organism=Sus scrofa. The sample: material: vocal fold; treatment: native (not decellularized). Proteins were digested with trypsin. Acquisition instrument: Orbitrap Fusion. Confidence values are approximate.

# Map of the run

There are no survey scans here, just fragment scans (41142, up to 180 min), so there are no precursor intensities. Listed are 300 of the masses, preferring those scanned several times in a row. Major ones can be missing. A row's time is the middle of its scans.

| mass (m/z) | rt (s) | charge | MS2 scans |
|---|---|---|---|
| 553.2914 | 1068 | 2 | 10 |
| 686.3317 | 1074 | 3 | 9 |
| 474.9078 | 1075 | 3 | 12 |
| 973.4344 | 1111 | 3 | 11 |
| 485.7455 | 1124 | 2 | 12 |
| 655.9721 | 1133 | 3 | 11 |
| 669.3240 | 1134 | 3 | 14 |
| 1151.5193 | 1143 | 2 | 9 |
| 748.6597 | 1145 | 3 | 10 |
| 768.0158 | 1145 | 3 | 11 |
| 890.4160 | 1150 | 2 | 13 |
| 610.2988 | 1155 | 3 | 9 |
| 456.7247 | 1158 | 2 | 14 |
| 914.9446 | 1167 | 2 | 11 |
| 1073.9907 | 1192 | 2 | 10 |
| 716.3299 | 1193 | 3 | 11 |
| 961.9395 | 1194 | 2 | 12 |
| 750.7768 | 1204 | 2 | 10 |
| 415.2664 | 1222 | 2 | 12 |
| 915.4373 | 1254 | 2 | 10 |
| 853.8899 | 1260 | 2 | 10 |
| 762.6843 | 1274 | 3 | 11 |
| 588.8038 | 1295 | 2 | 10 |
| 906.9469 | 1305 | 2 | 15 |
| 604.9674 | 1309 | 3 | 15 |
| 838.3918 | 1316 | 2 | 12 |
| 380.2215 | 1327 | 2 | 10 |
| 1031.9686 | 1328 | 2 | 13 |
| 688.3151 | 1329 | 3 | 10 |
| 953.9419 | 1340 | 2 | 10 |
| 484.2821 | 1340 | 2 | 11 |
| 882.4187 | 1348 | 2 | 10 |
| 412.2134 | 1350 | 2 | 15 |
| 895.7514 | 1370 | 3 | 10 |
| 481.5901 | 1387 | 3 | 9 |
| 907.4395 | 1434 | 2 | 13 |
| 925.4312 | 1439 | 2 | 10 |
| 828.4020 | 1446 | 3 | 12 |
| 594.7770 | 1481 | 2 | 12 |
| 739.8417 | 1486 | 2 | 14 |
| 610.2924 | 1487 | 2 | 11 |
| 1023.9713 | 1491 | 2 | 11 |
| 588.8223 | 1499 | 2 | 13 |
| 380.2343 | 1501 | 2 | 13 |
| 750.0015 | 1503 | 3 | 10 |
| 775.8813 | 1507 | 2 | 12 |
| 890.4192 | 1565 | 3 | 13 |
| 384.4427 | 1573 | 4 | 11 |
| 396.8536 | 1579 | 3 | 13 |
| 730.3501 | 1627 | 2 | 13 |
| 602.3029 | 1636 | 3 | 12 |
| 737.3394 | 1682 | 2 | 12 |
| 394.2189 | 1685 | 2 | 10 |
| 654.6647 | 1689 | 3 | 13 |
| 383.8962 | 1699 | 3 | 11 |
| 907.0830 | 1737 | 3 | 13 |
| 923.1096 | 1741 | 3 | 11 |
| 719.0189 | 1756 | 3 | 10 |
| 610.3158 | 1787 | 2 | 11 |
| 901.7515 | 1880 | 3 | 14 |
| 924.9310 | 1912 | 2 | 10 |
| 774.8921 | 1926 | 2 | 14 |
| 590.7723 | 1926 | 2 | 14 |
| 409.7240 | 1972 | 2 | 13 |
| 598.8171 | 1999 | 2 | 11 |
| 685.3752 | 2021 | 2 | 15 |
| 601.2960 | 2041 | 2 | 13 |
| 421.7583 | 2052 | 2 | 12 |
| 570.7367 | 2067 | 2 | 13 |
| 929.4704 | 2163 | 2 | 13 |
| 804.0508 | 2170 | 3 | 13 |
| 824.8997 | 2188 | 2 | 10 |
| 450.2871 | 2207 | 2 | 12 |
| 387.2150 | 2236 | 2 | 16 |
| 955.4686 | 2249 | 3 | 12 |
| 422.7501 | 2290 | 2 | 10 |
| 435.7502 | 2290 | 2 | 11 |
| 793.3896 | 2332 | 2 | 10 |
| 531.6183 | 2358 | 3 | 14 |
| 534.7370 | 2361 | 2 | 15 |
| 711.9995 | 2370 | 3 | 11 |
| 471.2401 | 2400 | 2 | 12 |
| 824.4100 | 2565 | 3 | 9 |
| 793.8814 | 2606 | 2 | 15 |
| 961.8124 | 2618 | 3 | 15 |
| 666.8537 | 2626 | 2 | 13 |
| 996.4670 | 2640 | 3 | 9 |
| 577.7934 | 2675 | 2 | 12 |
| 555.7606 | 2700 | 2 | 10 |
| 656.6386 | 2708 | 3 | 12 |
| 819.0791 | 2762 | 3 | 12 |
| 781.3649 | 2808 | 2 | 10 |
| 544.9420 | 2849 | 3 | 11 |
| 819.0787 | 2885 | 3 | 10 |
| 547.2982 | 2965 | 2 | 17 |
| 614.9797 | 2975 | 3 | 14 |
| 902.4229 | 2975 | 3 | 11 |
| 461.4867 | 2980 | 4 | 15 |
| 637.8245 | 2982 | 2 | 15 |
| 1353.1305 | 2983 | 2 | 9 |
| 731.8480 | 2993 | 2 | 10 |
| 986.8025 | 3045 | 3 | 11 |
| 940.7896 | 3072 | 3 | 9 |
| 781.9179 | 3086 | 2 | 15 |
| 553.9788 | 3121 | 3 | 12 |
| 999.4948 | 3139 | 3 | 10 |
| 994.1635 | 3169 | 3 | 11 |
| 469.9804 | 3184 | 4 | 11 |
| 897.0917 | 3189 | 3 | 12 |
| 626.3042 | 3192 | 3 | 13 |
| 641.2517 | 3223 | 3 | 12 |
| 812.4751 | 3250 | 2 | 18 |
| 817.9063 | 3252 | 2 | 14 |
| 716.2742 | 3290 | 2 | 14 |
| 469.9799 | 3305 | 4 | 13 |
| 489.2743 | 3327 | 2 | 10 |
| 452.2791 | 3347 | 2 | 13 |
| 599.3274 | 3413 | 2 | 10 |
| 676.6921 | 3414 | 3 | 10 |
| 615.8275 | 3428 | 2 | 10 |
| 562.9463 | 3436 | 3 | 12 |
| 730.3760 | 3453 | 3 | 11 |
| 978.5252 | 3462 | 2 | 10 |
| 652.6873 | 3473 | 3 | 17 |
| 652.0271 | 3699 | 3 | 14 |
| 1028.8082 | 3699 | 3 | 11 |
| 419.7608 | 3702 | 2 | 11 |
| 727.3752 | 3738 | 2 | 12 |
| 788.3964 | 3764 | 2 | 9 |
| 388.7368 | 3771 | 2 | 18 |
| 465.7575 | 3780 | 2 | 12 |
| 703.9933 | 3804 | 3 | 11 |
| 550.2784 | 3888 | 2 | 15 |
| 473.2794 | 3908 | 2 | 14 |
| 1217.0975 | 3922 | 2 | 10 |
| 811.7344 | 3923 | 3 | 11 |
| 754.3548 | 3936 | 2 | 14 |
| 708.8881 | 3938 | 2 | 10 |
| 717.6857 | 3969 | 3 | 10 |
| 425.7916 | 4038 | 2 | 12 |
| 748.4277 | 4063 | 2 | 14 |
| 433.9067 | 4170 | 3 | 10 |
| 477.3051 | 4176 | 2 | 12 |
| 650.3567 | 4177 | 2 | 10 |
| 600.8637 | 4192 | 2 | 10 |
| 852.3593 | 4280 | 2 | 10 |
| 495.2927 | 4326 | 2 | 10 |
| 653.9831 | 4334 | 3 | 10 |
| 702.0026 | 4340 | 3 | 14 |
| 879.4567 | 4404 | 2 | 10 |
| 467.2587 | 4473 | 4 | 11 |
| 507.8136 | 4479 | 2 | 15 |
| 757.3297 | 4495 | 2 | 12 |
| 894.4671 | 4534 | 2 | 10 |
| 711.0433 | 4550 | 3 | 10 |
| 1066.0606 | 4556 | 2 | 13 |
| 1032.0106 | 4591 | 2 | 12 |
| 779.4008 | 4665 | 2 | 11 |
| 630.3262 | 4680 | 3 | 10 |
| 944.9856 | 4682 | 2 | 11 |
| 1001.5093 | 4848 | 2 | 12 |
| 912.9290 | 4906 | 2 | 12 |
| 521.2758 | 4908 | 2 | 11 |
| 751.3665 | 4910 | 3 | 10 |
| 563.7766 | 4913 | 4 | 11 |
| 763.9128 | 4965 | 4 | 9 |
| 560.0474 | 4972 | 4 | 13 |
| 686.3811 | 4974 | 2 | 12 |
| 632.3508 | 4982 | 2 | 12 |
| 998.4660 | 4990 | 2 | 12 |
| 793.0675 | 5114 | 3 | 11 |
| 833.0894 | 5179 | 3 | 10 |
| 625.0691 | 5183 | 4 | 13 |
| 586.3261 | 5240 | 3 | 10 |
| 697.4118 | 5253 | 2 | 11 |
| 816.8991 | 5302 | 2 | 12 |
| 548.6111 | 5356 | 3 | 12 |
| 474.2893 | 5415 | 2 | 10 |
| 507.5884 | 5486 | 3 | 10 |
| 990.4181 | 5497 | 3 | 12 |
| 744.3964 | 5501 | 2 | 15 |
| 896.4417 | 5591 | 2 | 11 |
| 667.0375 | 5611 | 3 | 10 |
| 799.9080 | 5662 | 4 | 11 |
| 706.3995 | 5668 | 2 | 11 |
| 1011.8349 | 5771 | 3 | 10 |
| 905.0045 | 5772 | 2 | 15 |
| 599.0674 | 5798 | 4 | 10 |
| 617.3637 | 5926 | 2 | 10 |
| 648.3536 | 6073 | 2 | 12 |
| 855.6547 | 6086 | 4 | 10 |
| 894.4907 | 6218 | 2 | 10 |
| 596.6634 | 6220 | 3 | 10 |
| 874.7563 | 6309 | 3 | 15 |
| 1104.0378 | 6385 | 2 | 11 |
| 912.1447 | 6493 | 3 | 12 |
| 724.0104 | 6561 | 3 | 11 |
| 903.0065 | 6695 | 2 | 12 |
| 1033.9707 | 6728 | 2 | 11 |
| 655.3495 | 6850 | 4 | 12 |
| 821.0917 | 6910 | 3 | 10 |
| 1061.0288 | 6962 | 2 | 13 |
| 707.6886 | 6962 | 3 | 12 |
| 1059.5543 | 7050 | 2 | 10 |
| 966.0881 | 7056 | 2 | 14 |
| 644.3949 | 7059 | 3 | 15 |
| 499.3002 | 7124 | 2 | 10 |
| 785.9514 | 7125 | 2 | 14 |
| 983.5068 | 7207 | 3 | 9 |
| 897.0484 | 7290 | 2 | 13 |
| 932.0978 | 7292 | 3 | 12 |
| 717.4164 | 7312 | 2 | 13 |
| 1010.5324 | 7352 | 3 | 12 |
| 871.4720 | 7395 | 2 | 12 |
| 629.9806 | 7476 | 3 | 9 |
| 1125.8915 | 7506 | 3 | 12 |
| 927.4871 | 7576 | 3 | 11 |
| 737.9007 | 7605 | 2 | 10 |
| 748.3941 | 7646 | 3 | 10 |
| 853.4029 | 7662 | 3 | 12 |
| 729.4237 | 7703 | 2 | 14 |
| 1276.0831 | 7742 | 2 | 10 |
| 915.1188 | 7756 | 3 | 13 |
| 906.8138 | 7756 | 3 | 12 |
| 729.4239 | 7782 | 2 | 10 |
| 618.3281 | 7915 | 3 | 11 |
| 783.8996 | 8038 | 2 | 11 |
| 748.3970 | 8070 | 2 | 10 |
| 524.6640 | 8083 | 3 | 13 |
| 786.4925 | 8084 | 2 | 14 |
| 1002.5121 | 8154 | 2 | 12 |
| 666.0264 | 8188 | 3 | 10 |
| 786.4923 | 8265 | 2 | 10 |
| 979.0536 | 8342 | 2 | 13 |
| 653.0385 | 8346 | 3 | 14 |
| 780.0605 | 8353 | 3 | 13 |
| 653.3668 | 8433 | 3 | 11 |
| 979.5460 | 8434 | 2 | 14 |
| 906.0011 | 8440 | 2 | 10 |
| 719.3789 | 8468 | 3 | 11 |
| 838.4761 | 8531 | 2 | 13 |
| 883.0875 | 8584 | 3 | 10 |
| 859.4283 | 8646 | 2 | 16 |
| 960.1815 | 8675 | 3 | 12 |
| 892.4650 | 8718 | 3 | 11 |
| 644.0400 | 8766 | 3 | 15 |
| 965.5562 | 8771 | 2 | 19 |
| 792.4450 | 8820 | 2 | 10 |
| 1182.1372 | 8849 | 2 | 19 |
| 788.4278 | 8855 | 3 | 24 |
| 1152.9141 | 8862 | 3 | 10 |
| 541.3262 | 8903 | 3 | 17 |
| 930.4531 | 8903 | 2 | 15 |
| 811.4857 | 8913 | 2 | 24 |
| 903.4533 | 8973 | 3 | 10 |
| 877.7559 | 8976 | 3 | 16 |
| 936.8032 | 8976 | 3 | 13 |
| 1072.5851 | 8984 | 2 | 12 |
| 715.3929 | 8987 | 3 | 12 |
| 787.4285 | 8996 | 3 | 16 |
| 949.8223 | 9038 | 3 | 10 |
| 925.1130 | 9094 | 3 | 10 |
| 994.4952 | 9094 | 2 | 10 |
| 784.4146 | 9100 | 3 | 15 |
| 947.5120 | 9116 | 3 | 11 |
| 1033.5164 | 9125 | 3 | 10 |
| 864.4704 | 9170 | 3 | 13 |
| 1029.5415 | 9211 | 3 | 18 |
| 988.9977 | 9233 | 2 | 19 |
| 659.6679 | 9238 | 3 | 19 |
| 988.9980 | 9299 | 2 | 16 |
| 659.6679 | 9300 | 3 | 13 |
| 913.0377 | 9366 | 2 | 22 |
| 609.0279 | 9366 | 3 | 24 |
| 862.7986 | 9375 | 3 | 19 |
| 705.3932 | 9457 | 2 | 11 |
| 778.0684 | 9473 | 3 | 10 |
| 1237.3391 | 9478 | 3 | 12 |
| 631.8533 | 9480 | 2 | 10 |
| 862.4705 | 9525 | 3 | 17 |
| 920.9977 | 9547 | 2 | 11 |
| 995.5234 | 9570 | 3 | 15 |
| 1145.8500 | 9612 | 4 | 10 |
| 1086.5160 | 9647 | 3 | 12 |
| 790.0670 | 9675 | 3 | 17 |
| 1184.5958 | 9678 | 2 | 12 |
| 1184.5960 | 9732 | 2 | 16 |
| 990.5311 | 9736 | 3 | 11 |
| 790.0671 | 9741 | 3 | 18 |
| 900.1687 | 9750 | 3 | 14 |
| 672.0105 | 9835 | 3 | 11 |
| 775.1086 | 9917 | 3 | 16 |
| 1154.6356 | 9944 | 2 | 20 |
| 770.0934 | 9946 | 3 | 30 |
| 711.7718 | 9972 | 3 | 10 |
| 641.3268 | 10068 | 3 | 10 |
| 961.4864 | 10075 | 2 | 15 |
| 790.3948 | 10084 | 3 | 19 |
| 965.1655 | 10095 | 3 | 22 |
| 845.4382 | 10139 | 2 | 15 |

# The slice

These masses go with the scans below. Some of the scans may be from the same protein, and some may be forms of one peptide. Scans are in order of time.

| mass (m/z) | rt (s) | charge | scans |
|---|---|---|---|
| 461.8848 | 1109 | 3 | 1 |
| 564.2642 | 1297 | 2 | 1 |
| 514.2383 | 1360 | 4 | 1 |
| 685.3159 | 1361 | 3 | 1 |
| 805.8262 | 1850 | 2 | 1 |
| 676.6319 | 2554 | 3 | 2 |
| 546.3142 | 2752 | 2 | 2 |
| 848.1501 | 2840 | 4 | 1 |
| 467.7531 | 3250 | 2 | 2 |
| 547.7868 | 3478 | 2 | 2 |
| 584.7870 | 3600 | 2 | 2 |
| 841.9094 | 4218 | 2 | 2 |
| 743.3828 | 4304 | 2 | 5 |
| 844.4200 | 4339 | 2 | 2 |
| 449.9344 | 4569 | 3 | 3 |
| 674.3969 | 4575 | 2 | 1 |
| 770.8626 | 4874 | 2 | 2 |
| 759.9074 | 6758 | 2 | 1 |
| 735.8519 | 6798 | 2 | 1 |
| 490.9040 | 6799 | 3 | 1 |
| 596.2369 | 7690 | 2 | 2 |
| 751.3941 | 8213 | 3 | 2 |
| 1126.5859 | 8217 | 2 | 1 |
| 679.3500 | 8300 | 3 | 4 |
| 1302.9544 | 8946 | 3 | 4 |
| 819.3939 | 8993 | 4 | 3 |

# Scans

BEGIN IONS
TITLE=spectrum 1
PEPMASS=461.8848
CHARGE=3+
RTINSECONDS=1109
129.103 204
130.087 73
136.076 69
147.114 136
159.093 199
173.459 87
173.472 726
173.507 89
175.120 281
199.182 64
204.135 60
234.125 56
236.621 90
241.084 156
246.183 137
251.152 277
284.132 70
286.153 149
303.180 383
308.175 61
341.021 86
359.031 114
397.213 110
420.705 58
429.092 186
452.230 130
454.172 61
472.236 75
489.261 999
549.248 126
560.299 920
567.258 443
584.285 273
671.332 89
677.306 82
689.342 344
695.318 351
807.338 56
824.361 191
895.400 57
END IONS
Ions assigned:
* 175.120 = y1
* 303.180 = y2
* 489.261 = y3
* 560.299 = y4
* 689.342 = y5
* 251.152 = b2
* 308.175 = b3
* 452.230 = b5
* 567.258 = b6
* 284.132 = b6^2
* 695.318 = b7
* 824.361 = b8
* 895.400 = b9
* 286.153 = y2-NH3
* 472.236 = y3-NH3
* 236.621 = y3-NH3^2
* 671.332 = y5-H2O
* 549.248 = b6-H2O
* 677.306 = b7-H2O
* 807.338 = b8-NH3
* 159.093 = immonium W
First choice: LHGSGDQEAWQR (99%)

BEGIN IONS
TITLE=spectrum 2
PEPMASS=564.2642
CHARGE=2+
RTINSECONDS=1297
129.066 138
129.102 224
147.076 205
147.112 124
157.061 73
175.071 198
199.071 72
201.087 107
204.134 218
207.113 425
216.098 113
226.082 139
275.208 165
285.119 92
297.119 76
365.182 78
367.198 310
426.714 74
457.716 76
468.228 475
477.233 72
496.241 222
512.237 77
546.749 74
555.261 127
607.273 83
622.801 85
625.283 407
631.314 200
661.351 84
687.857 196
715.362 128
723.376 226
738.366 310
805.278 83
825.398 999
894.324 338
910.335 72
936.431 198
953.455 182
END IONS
Ions assigned:
* 147.112 = y1
* 204.134 = y2
* 367.198 = y3
* 496.241 = y4
* 625.283 = y5
* 738.366 = y6
* 825.398 = y7
* 953.455 = y8
* 477.233 = y8^2
* 175.071 = b2
* 129.102 = y1-H2O
* 607.273 = y5-H2O
* 936.431 = y8-NH3
* 468.228 = y8-H2O^2
* 512.237 = y9-NH3^2
* 157.061 = b2-H2O
* 285.119 = b3-H2O
* 147.076 = a2
* 555.261 = precursor-H2O^2
* 216.098 = internal SQ
First choice: SSQSLEEYGK (99%)

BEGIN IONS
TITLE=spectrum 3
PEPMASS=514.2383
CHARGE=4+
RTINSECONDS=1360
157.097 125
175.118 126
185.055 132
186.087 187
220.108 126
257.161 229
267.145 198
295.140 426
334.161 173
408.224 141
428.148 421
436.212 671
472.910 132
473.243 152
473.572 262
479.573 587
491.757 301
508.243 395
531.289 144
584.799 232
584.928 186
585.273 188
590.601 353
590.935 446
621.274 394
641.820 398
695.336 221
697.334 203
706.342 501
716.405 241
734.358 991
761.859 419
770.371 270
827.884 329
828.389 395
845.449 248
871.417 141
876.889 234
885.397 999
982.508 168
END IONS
Ions assigned:
* 175.118 = y1
* 531.289 = y4
* 716.405 = y6
* 845.449 = y7
* 982.508 = y8
* 491.757 = y8^2
* 584.799 = y9^2
* 641.820 = y10^2
* 706.342 = y11^2
* 770.371 = y12^2
* 827.884 = y13^2
* 885.397 = y14^2
* 590.601 = y14^3
* 186.087 = b3
* 697.334 = y11-H2O^2
* 761.859 = y12-NH3^2
* 876.889 = y14-NH3^2
* 267.145 = b4-H2O
* 157.097 = internal GV
* 590.935 = y14^3 13C
* 828.389 = y13^2 13C
First choice: GAGVDDQENWHEGKENIR (99%)

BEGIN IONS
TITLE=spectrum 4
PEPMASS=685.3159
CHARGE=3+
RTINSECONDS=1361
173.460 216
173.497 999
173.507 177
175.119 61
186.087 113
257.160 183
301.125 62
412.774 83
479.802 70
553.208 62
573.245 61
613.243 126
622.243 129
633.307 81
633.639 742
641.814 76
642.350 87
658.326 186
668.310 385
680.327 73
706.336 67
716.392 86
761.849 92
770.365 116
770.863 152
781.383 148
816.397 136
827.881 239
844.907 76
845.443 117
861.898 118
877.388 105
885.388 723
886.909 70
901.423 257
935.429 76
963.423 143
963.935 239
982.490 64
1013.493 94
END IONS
The same neutral mass as scan 3, in a different charge state and at about the same time. The peaks in common include that scan's y6, y7, y8, y10^2, y11^2, y12^2, y13^2 and y14^2.
Ions assigned:
* 175.119 = y1
* 716.392 = y6
* 845.443 = y7
* 982.490 = y8
* 641.814 = y10^2
* 706.336 = y11^2
* 770.365 = y12^2
* 827.881 = y13^2
* 885.388 = y14^2
* 963.423 = y16^2
* 186.087 = b3
* 642.350 = y5-NH3
* 633.307 = y10-NH3^2
* 761.849 = y12-NH3^2
* 770.863 = y12^2 13C
First choice: GAGVDDQENWHEGKENIR (99%)

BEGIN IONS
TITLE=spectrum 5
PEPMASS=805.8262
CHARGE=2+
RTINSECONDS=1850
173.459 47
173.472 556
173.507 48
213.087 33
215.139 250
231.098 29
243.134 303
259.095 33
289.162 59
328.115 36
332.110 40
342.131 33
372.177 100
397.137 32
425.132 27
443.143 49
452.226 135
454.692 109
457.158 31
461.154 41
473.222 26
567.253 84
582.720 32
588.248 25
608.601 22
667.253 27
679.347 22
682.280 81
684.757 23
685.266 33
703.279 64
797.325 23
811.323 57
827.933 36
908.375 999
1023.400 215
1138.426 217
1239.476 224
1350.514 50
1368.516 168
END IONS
Ions assigned:
* 289.162 = y3
* 452.226 = y4
* 567.253 = y5
* 682.280 = y6
* 811.323 = y7
* 908.375 = y8
* 454.692 = y8^2
* 1023.400 = y9
* 1138.426 = y10
* 1239.476 = y11
* 1368.516 = y12
* 684.757 = y12^2
* 243.134 = b2
* 372.177 = b3
* 473.222 = b4
* 588.248 = b5
* 703.279 = b6
* 1350.514 = y12-H2O
* 685.266 = b6-H2O
* 215.139 = a2
* 213.087 = internal DP
* 231.098 = internal ET
* 259.095 = internal EE
* 328.115 = internal DDP
* 332.110 = internal TDD
* 342.131 = internal DPE
* 457.158 = internal DDPE
* 461.154 = internal ETDD
First choice: LEETDDPEDDYGGR (99%)

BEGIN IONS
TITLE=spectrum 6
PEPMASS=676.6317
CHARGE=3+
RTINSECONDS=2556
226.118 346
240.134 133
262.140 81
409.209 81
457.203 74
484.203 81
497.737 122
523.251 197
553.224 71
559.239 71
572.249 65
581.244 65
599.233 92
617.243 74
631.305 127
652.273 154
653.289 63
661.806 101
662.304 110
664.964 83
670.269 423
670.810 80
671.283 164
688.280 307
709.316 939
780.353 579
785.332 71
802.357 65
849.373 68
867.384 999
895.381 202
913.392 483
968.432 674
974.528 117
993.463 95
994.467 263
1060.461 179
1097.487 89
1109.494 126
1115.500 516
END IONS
Ions assigned:
* 262.140 = y2
* 409.209 = y3
* 523.251 = y4
* 709.316 = y6
* 780.353 = y7
* 867.384 = y8
* 968.432 = y9
* 1115.500 = y10
* 670.810 = y12^2
* 617.243 = b5
* 688.280 = b6
* 785.332 = b7
* 913.392 = b8
* 457.203 = b8^2
* 1060.461 = b9
* 849.373 = y8-H2O
* 1097.487 = y10-H2O
* 661.806 = y12-H2O^2
* 240.134 = b2-H2O
* 484.203 = b4-H2O
* 599.233 = b5-H2O
* 670.269 = b6-H2O
* 895.381 = b8-H2O
* 572.249 = b10-H2O^2
* 226.118 = internal PQ
* 662.304 = y12-H2O^2 13C
First choice: EKEDDAPQFTSAGENFDK (99%)

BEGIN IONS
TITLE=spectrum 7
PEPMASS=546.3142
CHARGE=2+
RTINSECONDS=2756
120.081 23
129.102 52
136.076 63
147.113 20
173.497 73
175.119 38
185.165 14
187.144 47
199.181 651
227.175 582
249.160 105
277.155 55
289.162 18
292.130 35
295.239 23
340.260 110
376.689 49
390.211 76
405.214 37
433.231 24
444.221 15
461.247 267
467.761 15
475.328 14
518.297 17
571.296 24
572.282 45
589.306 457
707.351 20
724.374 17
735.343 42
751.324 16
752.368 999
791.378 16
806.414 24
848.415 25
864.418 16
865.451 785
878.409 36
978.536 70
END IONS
Ions assigned:
* 175.119 = y1
* 289.162 = y2
* 390.211 = y3
* 461.247 = y4
* 589.306 = y5
* 752.368 = y6
* 376.689 = y6^2
* 865.451 = y7
* 433.231 = y7^2
* 978.536 = y8
* 227.175 = b2
* 340.260 = b3
* 444.221 = y4-NH3
* 571.296 = y5-H2O
* 572.282 = y5-NH3
* 735.343 = y6-NH3
* 199.181 = a2
* 249.160 = internal IY-CO
* 277.155 = internal IY
* 292.130 = internal YQ
* 405.214 = internal IYQ
* 518.297 = internal LIYQ
* 136.076 = immonium Y
First choice: LLIYQATNR (99%)

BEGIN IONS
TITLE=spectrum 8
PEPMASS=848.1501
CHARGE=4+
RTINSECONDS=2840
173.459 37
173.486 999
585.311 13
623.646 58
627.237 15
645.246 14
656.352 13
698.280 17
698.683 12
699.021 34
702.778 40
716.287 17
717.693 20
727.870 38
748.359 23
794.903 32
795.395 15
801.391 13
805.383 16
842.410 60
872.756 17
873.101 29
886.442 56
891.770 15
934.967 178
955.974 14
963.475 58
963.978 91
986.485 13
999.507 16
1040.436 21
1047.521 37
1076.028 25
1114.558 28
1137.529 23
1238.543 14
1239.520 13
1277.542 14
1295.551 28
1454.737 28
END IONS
Ions assigned: none
First choice: no peptide assigned

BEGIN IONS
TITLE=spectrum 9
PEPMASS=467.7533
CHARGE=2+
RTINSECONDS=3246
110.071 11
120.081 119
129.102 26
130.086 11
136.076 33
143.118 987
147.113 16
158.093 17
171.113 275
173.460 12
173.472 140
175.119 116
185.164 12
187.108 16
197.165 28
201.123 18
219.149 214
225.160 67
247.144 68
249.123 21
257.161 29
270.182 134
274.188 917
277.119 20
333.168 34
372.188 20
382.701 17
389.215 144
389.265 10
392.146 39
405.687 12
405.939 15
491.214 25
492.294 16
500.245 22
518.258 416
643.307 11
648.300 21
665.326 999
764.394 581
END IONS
Ions assigned:
* 175.119 = y1
* 274.188 = y2
* 389.215 = y3
* 518.258 = y4
* 665.326 = y5
* 333.168 = y5^2
* 764.394 = y6
* 382.701 = y6^2
* 171.113 = b2
* 270.182 = b3
* 158.093 = y1-NH3
* 257.161 = y2-NH3
* 372.188 = y3-NH3
* 500.245 = y4-H2O
* 648.300 = y5-NH3
* 643.307 = b6-H2O
* 143.118 = a2
* 219.149 = internal VF-CO
* 247.144 = internal VF
* 249.123 = internal FE-CO
* 277.119 = internal FE
* 392.146 = internal FED
* 491.214 = internal VFED
* 120.081 = immonium F
First choice: GIVFEDVR (99%)

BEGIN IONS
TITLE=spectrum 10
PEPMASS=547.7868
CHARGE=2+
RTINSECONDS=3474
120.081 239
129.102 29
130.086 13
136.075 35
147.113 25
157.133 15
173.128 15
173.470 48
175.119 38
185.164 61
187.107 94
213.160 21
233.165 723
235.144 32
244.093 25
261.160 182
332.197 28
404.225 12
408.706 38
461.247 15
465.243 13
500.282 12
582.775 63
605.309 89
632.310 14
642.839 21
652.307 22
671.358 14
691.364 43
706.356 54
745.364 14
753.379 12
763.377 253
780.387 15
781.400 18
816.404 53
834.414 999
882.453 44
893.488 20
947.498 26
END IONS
Ions assigned:
* 175.119 = y1
* 605.309 = y5
* 706.356 = y6
* 763.377 = y7
* 834.414 = y8
* 947.498 = y9
* 261.160 = b2
* 332.197 = b3
* 745.364 = y7-H2O
* 816.404 = y8-H2O
* 408.706 = y8-H2O^2
* 465.243 = y9-H2O^2
* 233.165 = a2
* 185.164 = internal LV-CO
* 213.160 = internal LV
* 120.081 = immonium F
First choice: FIAGTGC(+58.01)LVR (99%)

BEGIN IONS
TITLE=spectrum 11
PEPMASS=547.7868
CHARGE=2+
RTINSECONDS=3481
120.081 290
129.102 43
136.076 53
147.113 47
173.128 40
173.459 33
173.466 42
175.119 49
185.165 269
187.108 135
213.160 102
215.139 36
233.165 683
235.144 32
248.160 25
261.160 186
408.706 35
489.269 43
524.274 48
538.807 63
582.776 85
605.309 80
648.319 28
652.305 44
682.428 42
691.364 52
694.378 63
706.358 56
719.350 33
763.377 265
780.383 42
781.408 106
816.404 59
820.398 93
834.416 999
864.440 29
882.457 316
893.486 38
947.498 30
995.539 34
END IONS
Same precursor as scan 10 and at about the same time. Shared peaks include that scan's b2, y1, y5, y6, y7, y8 and y9.
Ions assigned:
* 175.119 = y1
* 605.309 = y5
* 706.358 = y6
* 763.377 = y7
* 834.416 = y8
* 947.498 = y9
* 261.160 = b2
* 816.404 = y8-H2O
* 408.706 = y8-H2O^2
* 233.165 = a2
* 185.165 = internal LV-CO
* 213.160 = internal LV
* 120.081 = immonium F
First choice: FIAGTGC(+58.01)LVR (99%)

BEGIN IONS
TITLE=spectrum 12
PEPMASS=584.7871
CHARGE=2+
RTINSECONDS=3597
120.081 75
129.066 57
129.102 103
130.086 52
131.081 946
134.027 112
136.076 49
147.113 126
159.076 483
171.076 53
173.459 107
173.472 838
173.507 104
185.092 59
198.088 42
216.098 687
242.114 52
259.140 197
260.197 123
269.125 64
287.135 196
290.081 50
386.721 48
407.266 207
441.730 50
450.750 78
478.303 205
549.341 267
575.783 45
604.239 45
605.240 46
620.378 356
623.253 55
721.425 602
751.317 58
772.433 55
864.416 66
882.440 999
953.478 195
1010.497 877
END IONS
Ions assigned:
* 147.113 = y1
* 260.197 = y2
* 407.266 = y3
* 478.303 = y4
* 549.341 = y5
* 620.378 = y6
* 721.425 = y7
* 882.440 = y8
* 953.478 = y9
* 1010.497 = y10
* 159.076 = b2
* 216.098 = b3
* 287.135 = b4
* 129.102 = y1-H2O
* 130.086 = y1-NH3
* 198.088 = b3-H2O
* 269.125 = b4-H2O
* 131.081 = a2
* 259.140 = a4
* 575.783 = precursor-H2O^2
* 129.066 = internal AG
* 290.081 = internal GAC(+58.01)
* 120.081 = immonium F
First choice: SAGAC(+58.01)TAAAFLK (99%)

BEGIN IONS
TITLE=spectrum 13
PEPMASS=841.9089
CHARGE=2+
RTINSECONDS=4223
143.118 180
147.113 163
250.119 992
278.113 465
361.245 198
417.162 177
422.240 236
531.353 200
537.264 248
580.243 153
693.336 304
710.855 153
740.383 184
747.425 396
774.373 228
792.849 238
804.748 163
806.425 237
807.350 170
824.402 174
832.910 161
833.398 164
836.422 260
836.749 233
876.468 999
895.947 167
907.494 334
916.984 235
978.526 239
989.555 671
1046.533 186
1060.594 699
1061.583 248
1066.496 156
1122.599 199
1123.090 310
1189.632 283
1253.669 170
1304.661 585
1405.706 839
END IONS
Ions assigned:
* 147.113 = y1
* 361.245 = y3
* 531.353 = y5
* 747.425 = y7
* 876.468 = y8
* 989.555 = y9
* 1060.594 = y10
* 1189.632 = y11
* 1304.661 = y12
* 1405.706 = y13
* 278.113 = b2
* 807.350 = b7
* 250.119 = a2
* 832.910 = precursor-H2O^2
* 833.398 = precursor-NH3^2
* 417.162 = internal TDEA
First choice: NYTDEAIETDGLTIK (99%)

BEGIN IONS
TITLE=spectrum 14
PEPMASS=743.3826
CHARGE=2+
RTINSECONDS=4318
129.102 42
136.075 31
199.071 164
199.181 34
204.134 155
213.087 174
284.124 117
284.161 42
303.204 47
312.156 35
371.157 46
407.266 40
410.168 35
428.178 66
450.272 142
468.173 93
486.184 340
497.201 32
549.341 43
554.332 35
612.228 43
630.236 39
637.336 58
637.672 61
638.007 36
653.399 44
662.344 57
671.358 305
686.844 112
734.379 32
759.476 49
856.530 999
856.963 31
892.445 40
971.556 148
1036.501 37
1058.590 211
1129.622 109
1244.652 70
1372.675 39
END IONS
Ions assigned:
* 204.134 = y2
* 303.204 = y3
* 450.272 = y4
* 549.341 = y5
* 759.476 = y7
* 856.530 = y8
* 971.556 = y9
* 1058.590 = y10
* 1129.622 = y11
* 1244.652 = y12
* 671.358 = y13^2
* 428.178 = b5
* 630.236 = b7
* 1036.501 = b11
* 129.102 = y1-H2O
* 410.168 = b5-H2O
* 497.201 = b6-H2O
* 612.228 = b7-H2O
* 734.379 = precursor-H2O^2
* 213.087 = internal PD
* 284.124 = internal PDA
* 371.157 = internal SPDA
* 407.266 = internal PPLV
* 486.184 = internal PDASD
* 554.332 = internal PPLVF
* 653.399 = internal PPLVFV
First choice: GSPDASDPPLVFVGK (99%)

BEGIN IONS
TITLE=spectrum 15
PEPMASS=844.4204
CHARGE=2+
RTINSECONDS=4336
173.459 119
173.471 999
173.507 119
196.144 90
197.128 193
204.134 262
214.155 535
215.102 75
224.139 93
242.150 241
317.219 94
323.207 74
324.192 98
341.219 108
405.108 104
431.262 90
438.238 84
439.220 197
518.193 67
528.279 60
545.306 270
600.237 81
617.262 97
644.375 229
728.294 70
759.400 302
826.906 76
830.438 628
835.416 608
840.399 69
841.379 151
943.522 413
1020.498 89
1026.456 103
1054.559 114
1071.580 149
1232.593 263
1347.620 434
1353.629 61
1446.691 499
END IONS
Ions assigned:
* 204.134 = y2
* 317.219 = y3
* 431.262 = y4
* 545.306 = y5
* 644.375 = y6
* 759.400 = y7
* 830.438 = y8
* 943.522 = y9
* 1071.580 = y10
* 1232.593 = y11
* 1347.620 = y12
* 1446.691 = y13
* 242.150 = b2
* 341.219 = b3
* 617.262 = b5
* 528.279 = y5-NH3
* 1054.559 = y10-NH3
* 224.139 = b2-H2O
* 323.207 = b3-H2O
* 324.192 = b3-NH3
* 438.238 = b4-H2O
* 439.220 = b4-NH3
* 600.237 = b5-NH3
* 728.294 = b6-NH3
* 840.399 = b7-H2O
* 841.379 = b7-NH3
* 1026.456 = b9-H2O
* 214.155 = a2
* 835.416 = precursor-H2O^2
* 215.102 = internal VD
* 405.108 = internal DC(+58.01)Q
* 518.193 = internal DC(+58.01)QL
First choice: QIVDC(+58.01)QLADVNNIGK (99%)

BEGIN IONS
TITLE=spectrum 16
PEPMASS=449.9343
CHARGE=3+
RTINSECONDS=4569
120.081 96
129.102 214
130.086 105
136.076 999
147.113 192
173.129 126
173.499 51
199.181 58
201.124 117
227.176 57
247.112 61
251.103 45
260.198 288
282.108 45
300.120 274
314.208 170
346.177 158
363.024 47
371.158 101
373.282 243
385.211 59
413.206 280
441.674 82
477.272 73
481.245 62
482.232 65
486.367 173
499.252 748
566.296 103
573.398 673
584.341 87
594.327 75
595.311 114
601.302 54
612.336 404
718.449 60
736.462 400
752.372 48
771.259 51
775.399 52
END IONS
Ions assigned:
* 147.113 = y1
* 260.198 = y2
* 373.282 = y3
* 486.367 = y4
* 573.398 = y5
* 736.462 = y6
* 499.252 = b5
* 612.336 = b6
* 775.399 = b7
* 129.102 = y1-H2O
* 130.086 = y1-NH3
* 718.449 = y6-H2O
* 481.245 = b5-H2O
* 594.327 = b6-H2O
* 595.311 = b6-NH3
* 584.341 = a6
* 173.129 = internal SI-CO
* 199.181 = internal II-CO
* 201.124 = internal SI
* 227.176 = internal II
* 251.103 = internal YS
* 282.108 = internal PSD-H2O
* 300.120 = internal PSD
* 314.208 = internal SII
* 371.158 = internal APSD
* 413.206 = internal PSDL
* 477.272 = internal LYSI
* 136.076 = immonium Y
First choice: KAPSDLYSIILK (99%)

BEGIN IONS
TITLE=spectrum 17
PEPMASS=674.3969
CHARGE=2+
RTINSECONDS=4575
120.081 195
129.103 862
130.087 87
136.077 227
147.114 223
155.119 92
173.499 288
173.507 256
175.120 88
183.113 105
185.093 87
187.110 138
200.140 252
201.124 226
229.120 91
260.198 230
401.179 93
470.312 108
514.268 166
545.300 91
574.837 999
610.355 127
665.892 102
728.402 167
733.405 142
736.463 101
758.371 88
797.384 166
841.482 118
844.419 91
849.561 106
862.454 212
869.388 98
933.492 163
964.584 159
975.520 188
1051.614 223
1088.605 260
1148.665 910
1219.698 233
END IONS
Same neutral mass as scan 16, at another charge and at about the same time. Recurring here: scan 16's y1, y2 and y6.
Ions assigned:
* 147.114 = y1
* 260.198 = y2
* 736.463 = y6
* 964.584 = y8
* 1051.614 = y9
* 1148.665 = y10
* 574.837 = y10^2
* 1219.698 = y11
* 610.355 = y11^2
* 200.140 = b2
* 975.520 = b9
* 1088.605 = b10
* 129.103 = y1-H2O
* 130.087 = y1-NH3
* 183.113 = b2-NH3
* 758.371 = b7-NH3
* 844.419 = b8-H2O
* 665.892 = precursor-NH3^2
* 185.093 = internal PS
* 201.124 = internal SI
* 229.120 = internal DL
* 136.077 = immonium Y
First choice: KAPSDLYSIILK (99%)

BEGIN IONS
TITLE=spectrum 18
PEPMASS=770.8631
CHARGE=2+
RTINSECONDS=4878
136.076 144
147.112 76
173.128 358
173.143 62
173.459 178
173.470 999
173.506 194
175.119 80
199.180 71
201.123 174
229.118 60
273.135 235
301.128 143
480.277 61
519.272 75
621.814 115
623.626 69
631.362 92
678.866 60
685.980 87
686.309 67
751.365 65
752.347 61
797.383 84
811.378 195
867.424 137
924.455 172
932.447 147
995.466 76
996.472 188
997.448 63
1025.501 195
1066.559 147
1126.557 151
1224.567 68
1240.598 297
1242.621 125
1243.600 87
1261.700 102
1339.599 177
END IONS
Ions assigned:
* 175.119 = y1
* 519.272 = y4
* 811.378 = y6
* 924.455 = y7
* 1025.501 = y8
* 1126.557 = y9
* 1240.598 = y10
* 301.128 = b2
* 273.135 = a2
* 136.076 = immonium Y
First choice: NWNTTLYEGTWR (99%)

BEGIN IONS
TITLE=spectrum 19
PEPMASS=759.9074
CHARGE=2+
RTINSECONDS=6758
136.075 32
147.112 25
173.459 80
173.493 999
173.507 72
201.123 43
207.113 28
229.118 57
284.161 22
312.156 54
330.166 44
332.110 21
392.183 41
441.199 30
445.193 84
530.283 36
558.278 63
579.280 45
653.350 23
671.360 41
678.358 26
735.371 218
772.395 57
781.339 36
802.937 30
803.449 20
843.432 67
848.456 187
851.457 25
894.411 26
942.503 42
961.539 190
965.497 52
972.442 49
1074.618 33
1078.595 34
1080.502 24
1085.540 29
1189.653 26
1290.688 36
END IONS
Ions assigned:
* 147.112 = y1
* 579.280 = y5
* 735.371 = y7
* 848.456 = y8
* 961.539 = y9
* 1074.618 = y10
* 1189.653 = y11
* 1290.688 = y12
* 229.118 = b2
* 330.166 = b3
* 445.193 = b4
* 558.278 = b5
* 671.360 = b6
* 312.156 = b3-H2O
* 653.350 = b6-H2O
* 201.123 = a2
* 530.283 = a5
* 332.110 = internal DTD
First choice: LDTDILLGVTC(+58.01)GLK (99%)

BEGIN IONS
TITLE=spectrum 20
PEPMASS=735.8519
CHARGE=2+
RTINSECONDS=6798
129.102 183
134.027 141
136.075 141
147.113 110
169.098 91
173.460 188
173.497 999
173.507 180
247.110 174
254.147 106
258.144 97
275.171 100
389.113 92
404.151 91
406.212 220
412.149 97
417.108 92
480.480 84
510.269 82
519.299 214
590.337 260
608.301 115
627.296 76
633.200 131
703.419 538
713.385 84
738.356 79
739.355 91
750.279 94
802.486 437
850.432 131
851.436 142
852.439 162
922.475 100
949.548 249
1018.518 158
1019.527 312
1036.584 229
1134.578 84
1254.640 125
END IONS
Ions assigned:
* 147.113 = y1
* 275.171 = y2
* 406.212 = y3
* 519.299 = y4
* 590.337 = y5
* 703.419 = y6
* 802.486 = y7
* 949.548 = y8
* 1036.584 = y9
* 1254.640 = y11
* 129.102 = y1-H2O
* 258.144 = y2-NH3
* 417.108 = b4-H2O
* 750.279 = b7-H2O
First choice: ESGC(+58.01)SFVLALMQK (99%)

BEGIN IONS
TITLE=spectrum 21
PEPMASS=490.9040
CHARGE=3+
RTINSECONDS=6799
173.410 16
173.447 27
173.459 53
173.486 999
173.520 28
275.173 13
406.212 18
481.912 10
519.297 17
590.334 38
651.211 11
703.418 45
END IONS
The same neutral mass as scan 20, at another charge and at about the same time. Shared peaks include scan 20's y2, y3, y4, y5 and y6.
Ions assigned:
* 275.173 = y2
* 406.212 = y3
* 519.297 = y4
* 590.334 = y5
* 703.418 = y6
* 651.211 = b6-H2O
First choice: ESGC(+58.01)SFVLALMQK (90%)

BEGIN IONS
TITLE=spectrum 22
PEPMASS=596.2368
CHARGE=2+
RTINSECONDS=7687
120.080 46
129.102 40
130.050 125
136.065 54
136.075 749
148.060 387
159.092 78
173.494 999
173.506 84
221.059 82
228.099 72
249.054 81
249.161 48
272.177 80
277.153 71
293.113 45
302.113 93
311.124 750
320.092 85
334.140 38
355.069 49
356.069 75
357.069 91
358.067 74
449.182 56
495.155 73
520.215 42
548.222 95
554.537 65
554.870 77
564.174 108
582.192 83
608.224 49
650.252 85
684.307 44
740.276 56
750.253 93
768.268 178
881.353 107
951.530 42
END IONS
Ions assigned:
* 148.060 = y1
* 311.124 = y2
* 249.054 = b2
* 320.092 = b3
* 582.192 = b5
* 768.268 = b6
* 881.353 = b7
* 130.050 = y1-H2O
* 293.113 = y2-H2O
* 564.174 = b5-H2O
* 750.253 = b6-H2O
* 221.059 = a2
* 740.276 = a6
* 249.161 = internal IY-CO
* 277.153 = internal IY
* 302.113 = internal DW
* 334.140 = internal AFD
* 449.182 = internal FDW
* 495.155 = internal C(+58.01)AFD
* 120.080 = immonium F
* 136.075 = immonium Y
* 159.092 = immonium W
First choice: SC(+58.01)AFDWIYE (99%)

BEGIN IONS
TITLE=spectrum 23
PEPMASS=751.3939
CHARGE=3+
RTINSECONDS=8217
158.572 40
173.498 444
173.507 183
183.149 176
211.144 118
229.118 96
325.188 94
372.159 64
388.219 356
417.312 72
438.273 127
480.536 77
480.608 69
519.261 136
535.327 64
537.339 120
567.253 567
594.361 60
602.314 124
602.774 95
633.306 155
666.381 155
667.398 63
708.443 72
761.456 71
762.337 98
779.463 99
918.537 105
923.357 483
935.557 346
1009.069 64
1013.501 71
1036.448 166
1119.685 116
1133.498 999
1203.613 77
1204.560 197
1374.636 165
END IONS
Ions assigned:
* 388.219 = y4
* 519.261 = y5
* 633.306 = y6
* 762.337 = y7
* 923.357 = y8
* 1036.448 = y9
* 1133.498 = y10
* 567.253 = y10^2
* 602.774 = y11^2
* 1374.636 = y13
* 229.118 = b2
* 666.381 = b6
* 779.463 = b7
* 935.557 = b9
* 1119.685 = b11
* 761.456 = b7-H2O
* 918.537 = b9-NH3
* 183.149 = internal LP-CO
* 211.144 = internal LP
* 325.188 = internal PIN
* 372.159 = internal PLC(+58.01)
* 438.273 = internal LPIN
* 537.339 = internal PINLV
* 594.361 = internal PINLVG
First choice: LDLPINLVGLAPLC(+58.01)ENMPSGK (99%)

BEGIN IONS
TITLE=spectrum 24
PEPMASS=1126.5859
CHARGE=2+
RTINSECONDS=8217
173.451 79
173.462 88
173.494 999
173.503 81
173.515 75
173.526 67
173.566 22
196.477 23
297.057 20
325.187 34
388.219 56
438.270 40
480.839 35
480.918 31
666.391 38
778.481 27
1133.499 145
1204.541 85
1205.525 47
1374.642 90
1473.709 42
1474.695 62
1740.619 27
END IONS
The same neutral mass as scan 23, in a different charge state and at about the same time. The peaks in common include scan 23's y4, y10 and y13.
Ions assigned:
* 388.219 = y4
* 1133.499 = y10
* 1204.541 = y11
* 1374.642 = y13
* 1473.709 = y14
* 325.187 = internal PIN
* 438.270 = internal LPIN
First choice: LDLPINLVGLAPLC(+58.01)ENMPSGK (90%)

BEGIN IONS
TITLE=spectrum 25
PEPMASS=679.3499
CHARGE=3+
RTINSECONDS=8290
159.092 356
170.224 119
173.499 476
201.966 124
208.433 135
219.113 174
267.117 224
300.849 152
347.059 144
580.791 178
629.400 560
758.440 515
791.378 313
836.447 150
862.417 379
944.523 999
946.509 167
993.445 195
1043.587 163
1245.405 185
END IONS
Ions assigned:
* 629.400 = y6
* 758.440 = y7
* 944.523 = y8
* 1043.587 = y9
* 791.378 = b8
* 862.417 = b9
* 267.117 = a2
* 159.092 = immonium W
First choice: YMGSGPVVAMVWEGLNVVK (90%)

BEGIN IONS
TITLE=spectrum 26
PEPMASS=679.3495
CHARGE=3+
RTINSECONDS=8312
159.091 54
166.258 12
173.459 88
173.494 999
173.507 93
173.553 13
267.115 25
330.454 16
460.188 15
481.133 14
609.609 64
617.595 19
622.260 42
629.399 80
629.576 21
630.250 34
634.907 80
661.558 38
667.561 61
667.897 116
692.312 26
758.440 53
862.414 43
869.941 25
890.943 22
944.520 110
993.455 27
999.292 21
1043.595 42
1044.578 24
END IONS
Same precursor as scan 25 and at about the same time. Shared peaks include that scan's b9, y6, y7, y8 and y9.
Ions assigned:
* 629.399 = y6
* 758.440 = y7
* 944.520 = y8
* 1043.595 = y9
* 692.312 = b7
* 862.414 = b9
* 993.455 = b10
* 267.115 = a2
* 159.091 = immonium W
First choice: YMGSGPVVAMVWEGLNVVK (90%)

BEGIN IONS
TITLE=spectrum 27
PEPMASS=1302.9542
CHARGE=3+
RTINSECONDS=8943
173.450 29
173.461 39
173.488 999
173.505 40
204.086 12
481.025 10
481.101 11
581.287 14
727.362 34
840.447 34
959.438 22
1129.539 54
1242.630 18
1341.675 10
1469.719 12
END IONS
Ions assigned:
* 959.438 = y7
* 1129.539 = y9
* 1242.630 = y10
* 727.362 = b6
* 840.447 = b7
* 581.287 = b5-NH3
First choice: QIQDLEIPSVEVDPC(+58.01)GDAQAAAEGAVLGLYEYDELK (60%)

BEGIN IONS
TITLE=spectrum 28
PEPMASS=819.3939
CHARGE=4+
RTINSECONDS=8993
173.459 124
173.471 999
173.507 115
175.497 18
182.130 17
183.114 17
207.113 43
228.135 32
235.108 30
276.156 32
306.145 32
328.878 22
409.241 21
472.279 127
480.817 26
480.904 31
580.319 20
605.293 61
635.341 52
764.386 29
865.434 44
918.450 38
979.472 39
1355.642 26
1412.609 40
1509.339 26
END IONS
Ions assigned:
* 276.156 = y2
* 472.279 = y4
* 635.341 = y5
* 764.386 = y6
* 865.434 = y7
* 979.472 = y8
* 235.108 = b2
* 306.145 = b3
* 605.293 = b6
* 207.113 = a2
First choice: AYAADIANQLATDAVQVFGGN(+0.98)GFNTEYPVEK (70%) or AYAADIAN(+0.98)QLATDAVQVFGGNGFNTEYPVEK (15%)

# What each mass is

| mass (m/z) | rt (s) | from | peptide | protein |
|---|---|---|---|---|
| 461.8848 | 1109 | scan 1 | LHGSGDQEAWQR | LAP3 |
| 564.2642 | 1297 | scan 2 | SSQSLEEYGK | Ig-like domain-containing protein (A0A8W4FHY5) |
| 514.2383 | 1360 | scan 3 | GAGVDDQENWHEGKENIR | LAP3 |
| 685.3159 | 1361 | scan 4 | GAGVDDQENWHEGKENIR | LAP3 |
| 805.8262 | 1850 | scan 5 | LEETDDPEDDYGGR | CAPN1 |
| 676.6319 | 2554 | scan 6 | EKEDDAPQFTSAGENFDK | LAP3 |
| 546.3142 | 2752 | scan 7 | LLIYQATNR | Ig-like domain-containing protein (A0A8W4FHY5) |
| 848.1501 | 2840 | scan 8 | unknown | - |
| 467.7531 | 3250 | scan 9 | GIVFEDVR | ACADM |
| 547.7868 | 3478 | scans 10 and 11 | FIAGTGC(+58.01)LVR | Glycerol-3-phosphate phosphatase (A0A4X1VW71) |
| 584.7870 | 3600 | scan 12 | SAGAC(+58.01)TAAAFLK | LAP3 |
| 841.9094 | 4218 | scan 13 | NYTDEAIETDGLTIK | Proteasome subunit alpha type (A0A4X1UXJ1) |
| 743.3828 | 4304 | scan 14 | GSPDASDPPLVFVGK | LAP3 |
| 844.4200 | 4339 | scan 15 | QIVDC(+58.01)QLADVNNIGK | LAP3 |
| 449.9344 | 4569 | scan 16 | KAPSDLYSIILK | CAPN1 |
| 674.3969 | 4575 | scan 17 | KAPSDLYSIILK | CAPN1 |
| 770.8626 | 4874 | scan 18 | NWNTTLYEGTWR | CAPN1 |
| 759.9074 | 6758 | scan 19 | LDTDILLGVTC(+58.01)GLK | Glycerol-3-phosphate phosphatase (A0A4X1VW71) |
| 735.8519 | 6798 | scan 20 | ESGC(+58.01)SFVLALMQK | CAPN1 |
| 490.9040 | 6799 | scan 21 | ESGC(+58.01)SFVLALMQK | CAPN1 |
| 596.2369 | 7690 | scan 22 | SC(+58.01)AFDWIYE | NME2 |
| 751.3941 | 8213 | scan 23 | LDLPINLVGLAPLC(+58.01)ENMPSGK | LAP3 |
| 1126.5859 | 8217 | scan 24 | LDLPINLVGLAPLC(+58.01)ENMPSGK | LAP3 |
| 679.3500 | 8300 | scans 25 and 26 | YMGSGPVVAMVWEGLNVVK | NME2 |
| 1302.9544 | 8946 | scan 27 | QIQDLEIPSVEVDPC(+58.01)GDAQAAAEGAVLGLYEYDELK (uncertain) | LAP3, if the peptide is right |
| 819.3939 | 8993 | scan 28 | AYAADIANQLATDAVQVFGGN(+0.98)GFNTEYPVEK (uncertain) | ACADM, if the peptide is right |

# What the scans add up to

- Scans 1, 3, 4, 6, 12, 14, 15, 23 and 24: 7 peptides of Cytosol aminopeptidase (LAP3, P28839). These scans cover residues 44-61, 105-122, 177-188, 268-282, 322-342, 441-455 and 458-469 of its 519 residues. Scan 27 may belong here too.
- Scans 2 and 7: 2 peptides of Ig-like domain-containing protein (A0A8W4FHY5). These scans cover residues 31-40 and 56-64 of its 137 residues.
- Scans 5, 16, 17, 18, 20 and 21: 4 peptides of Calpain-1 catalytic subunit (CAPN1, P35750). These scans cover residues 229-240, 365-376 and 401-427 of its 714 residues.
- Scans 10, 11 and 19: 2 peptides of Glycerol-3-phosphate phosphatase (A0A4X1VW71). These scans cover residues 211-220 and 262-275 of its 350 residues.
- Scans 22, 25 and 26: 2 peptides of Nucleoside diphosphate kinase B (NME2, Q2EN76). These scans cover residues 67-85 and 144-152 of its 152 residues.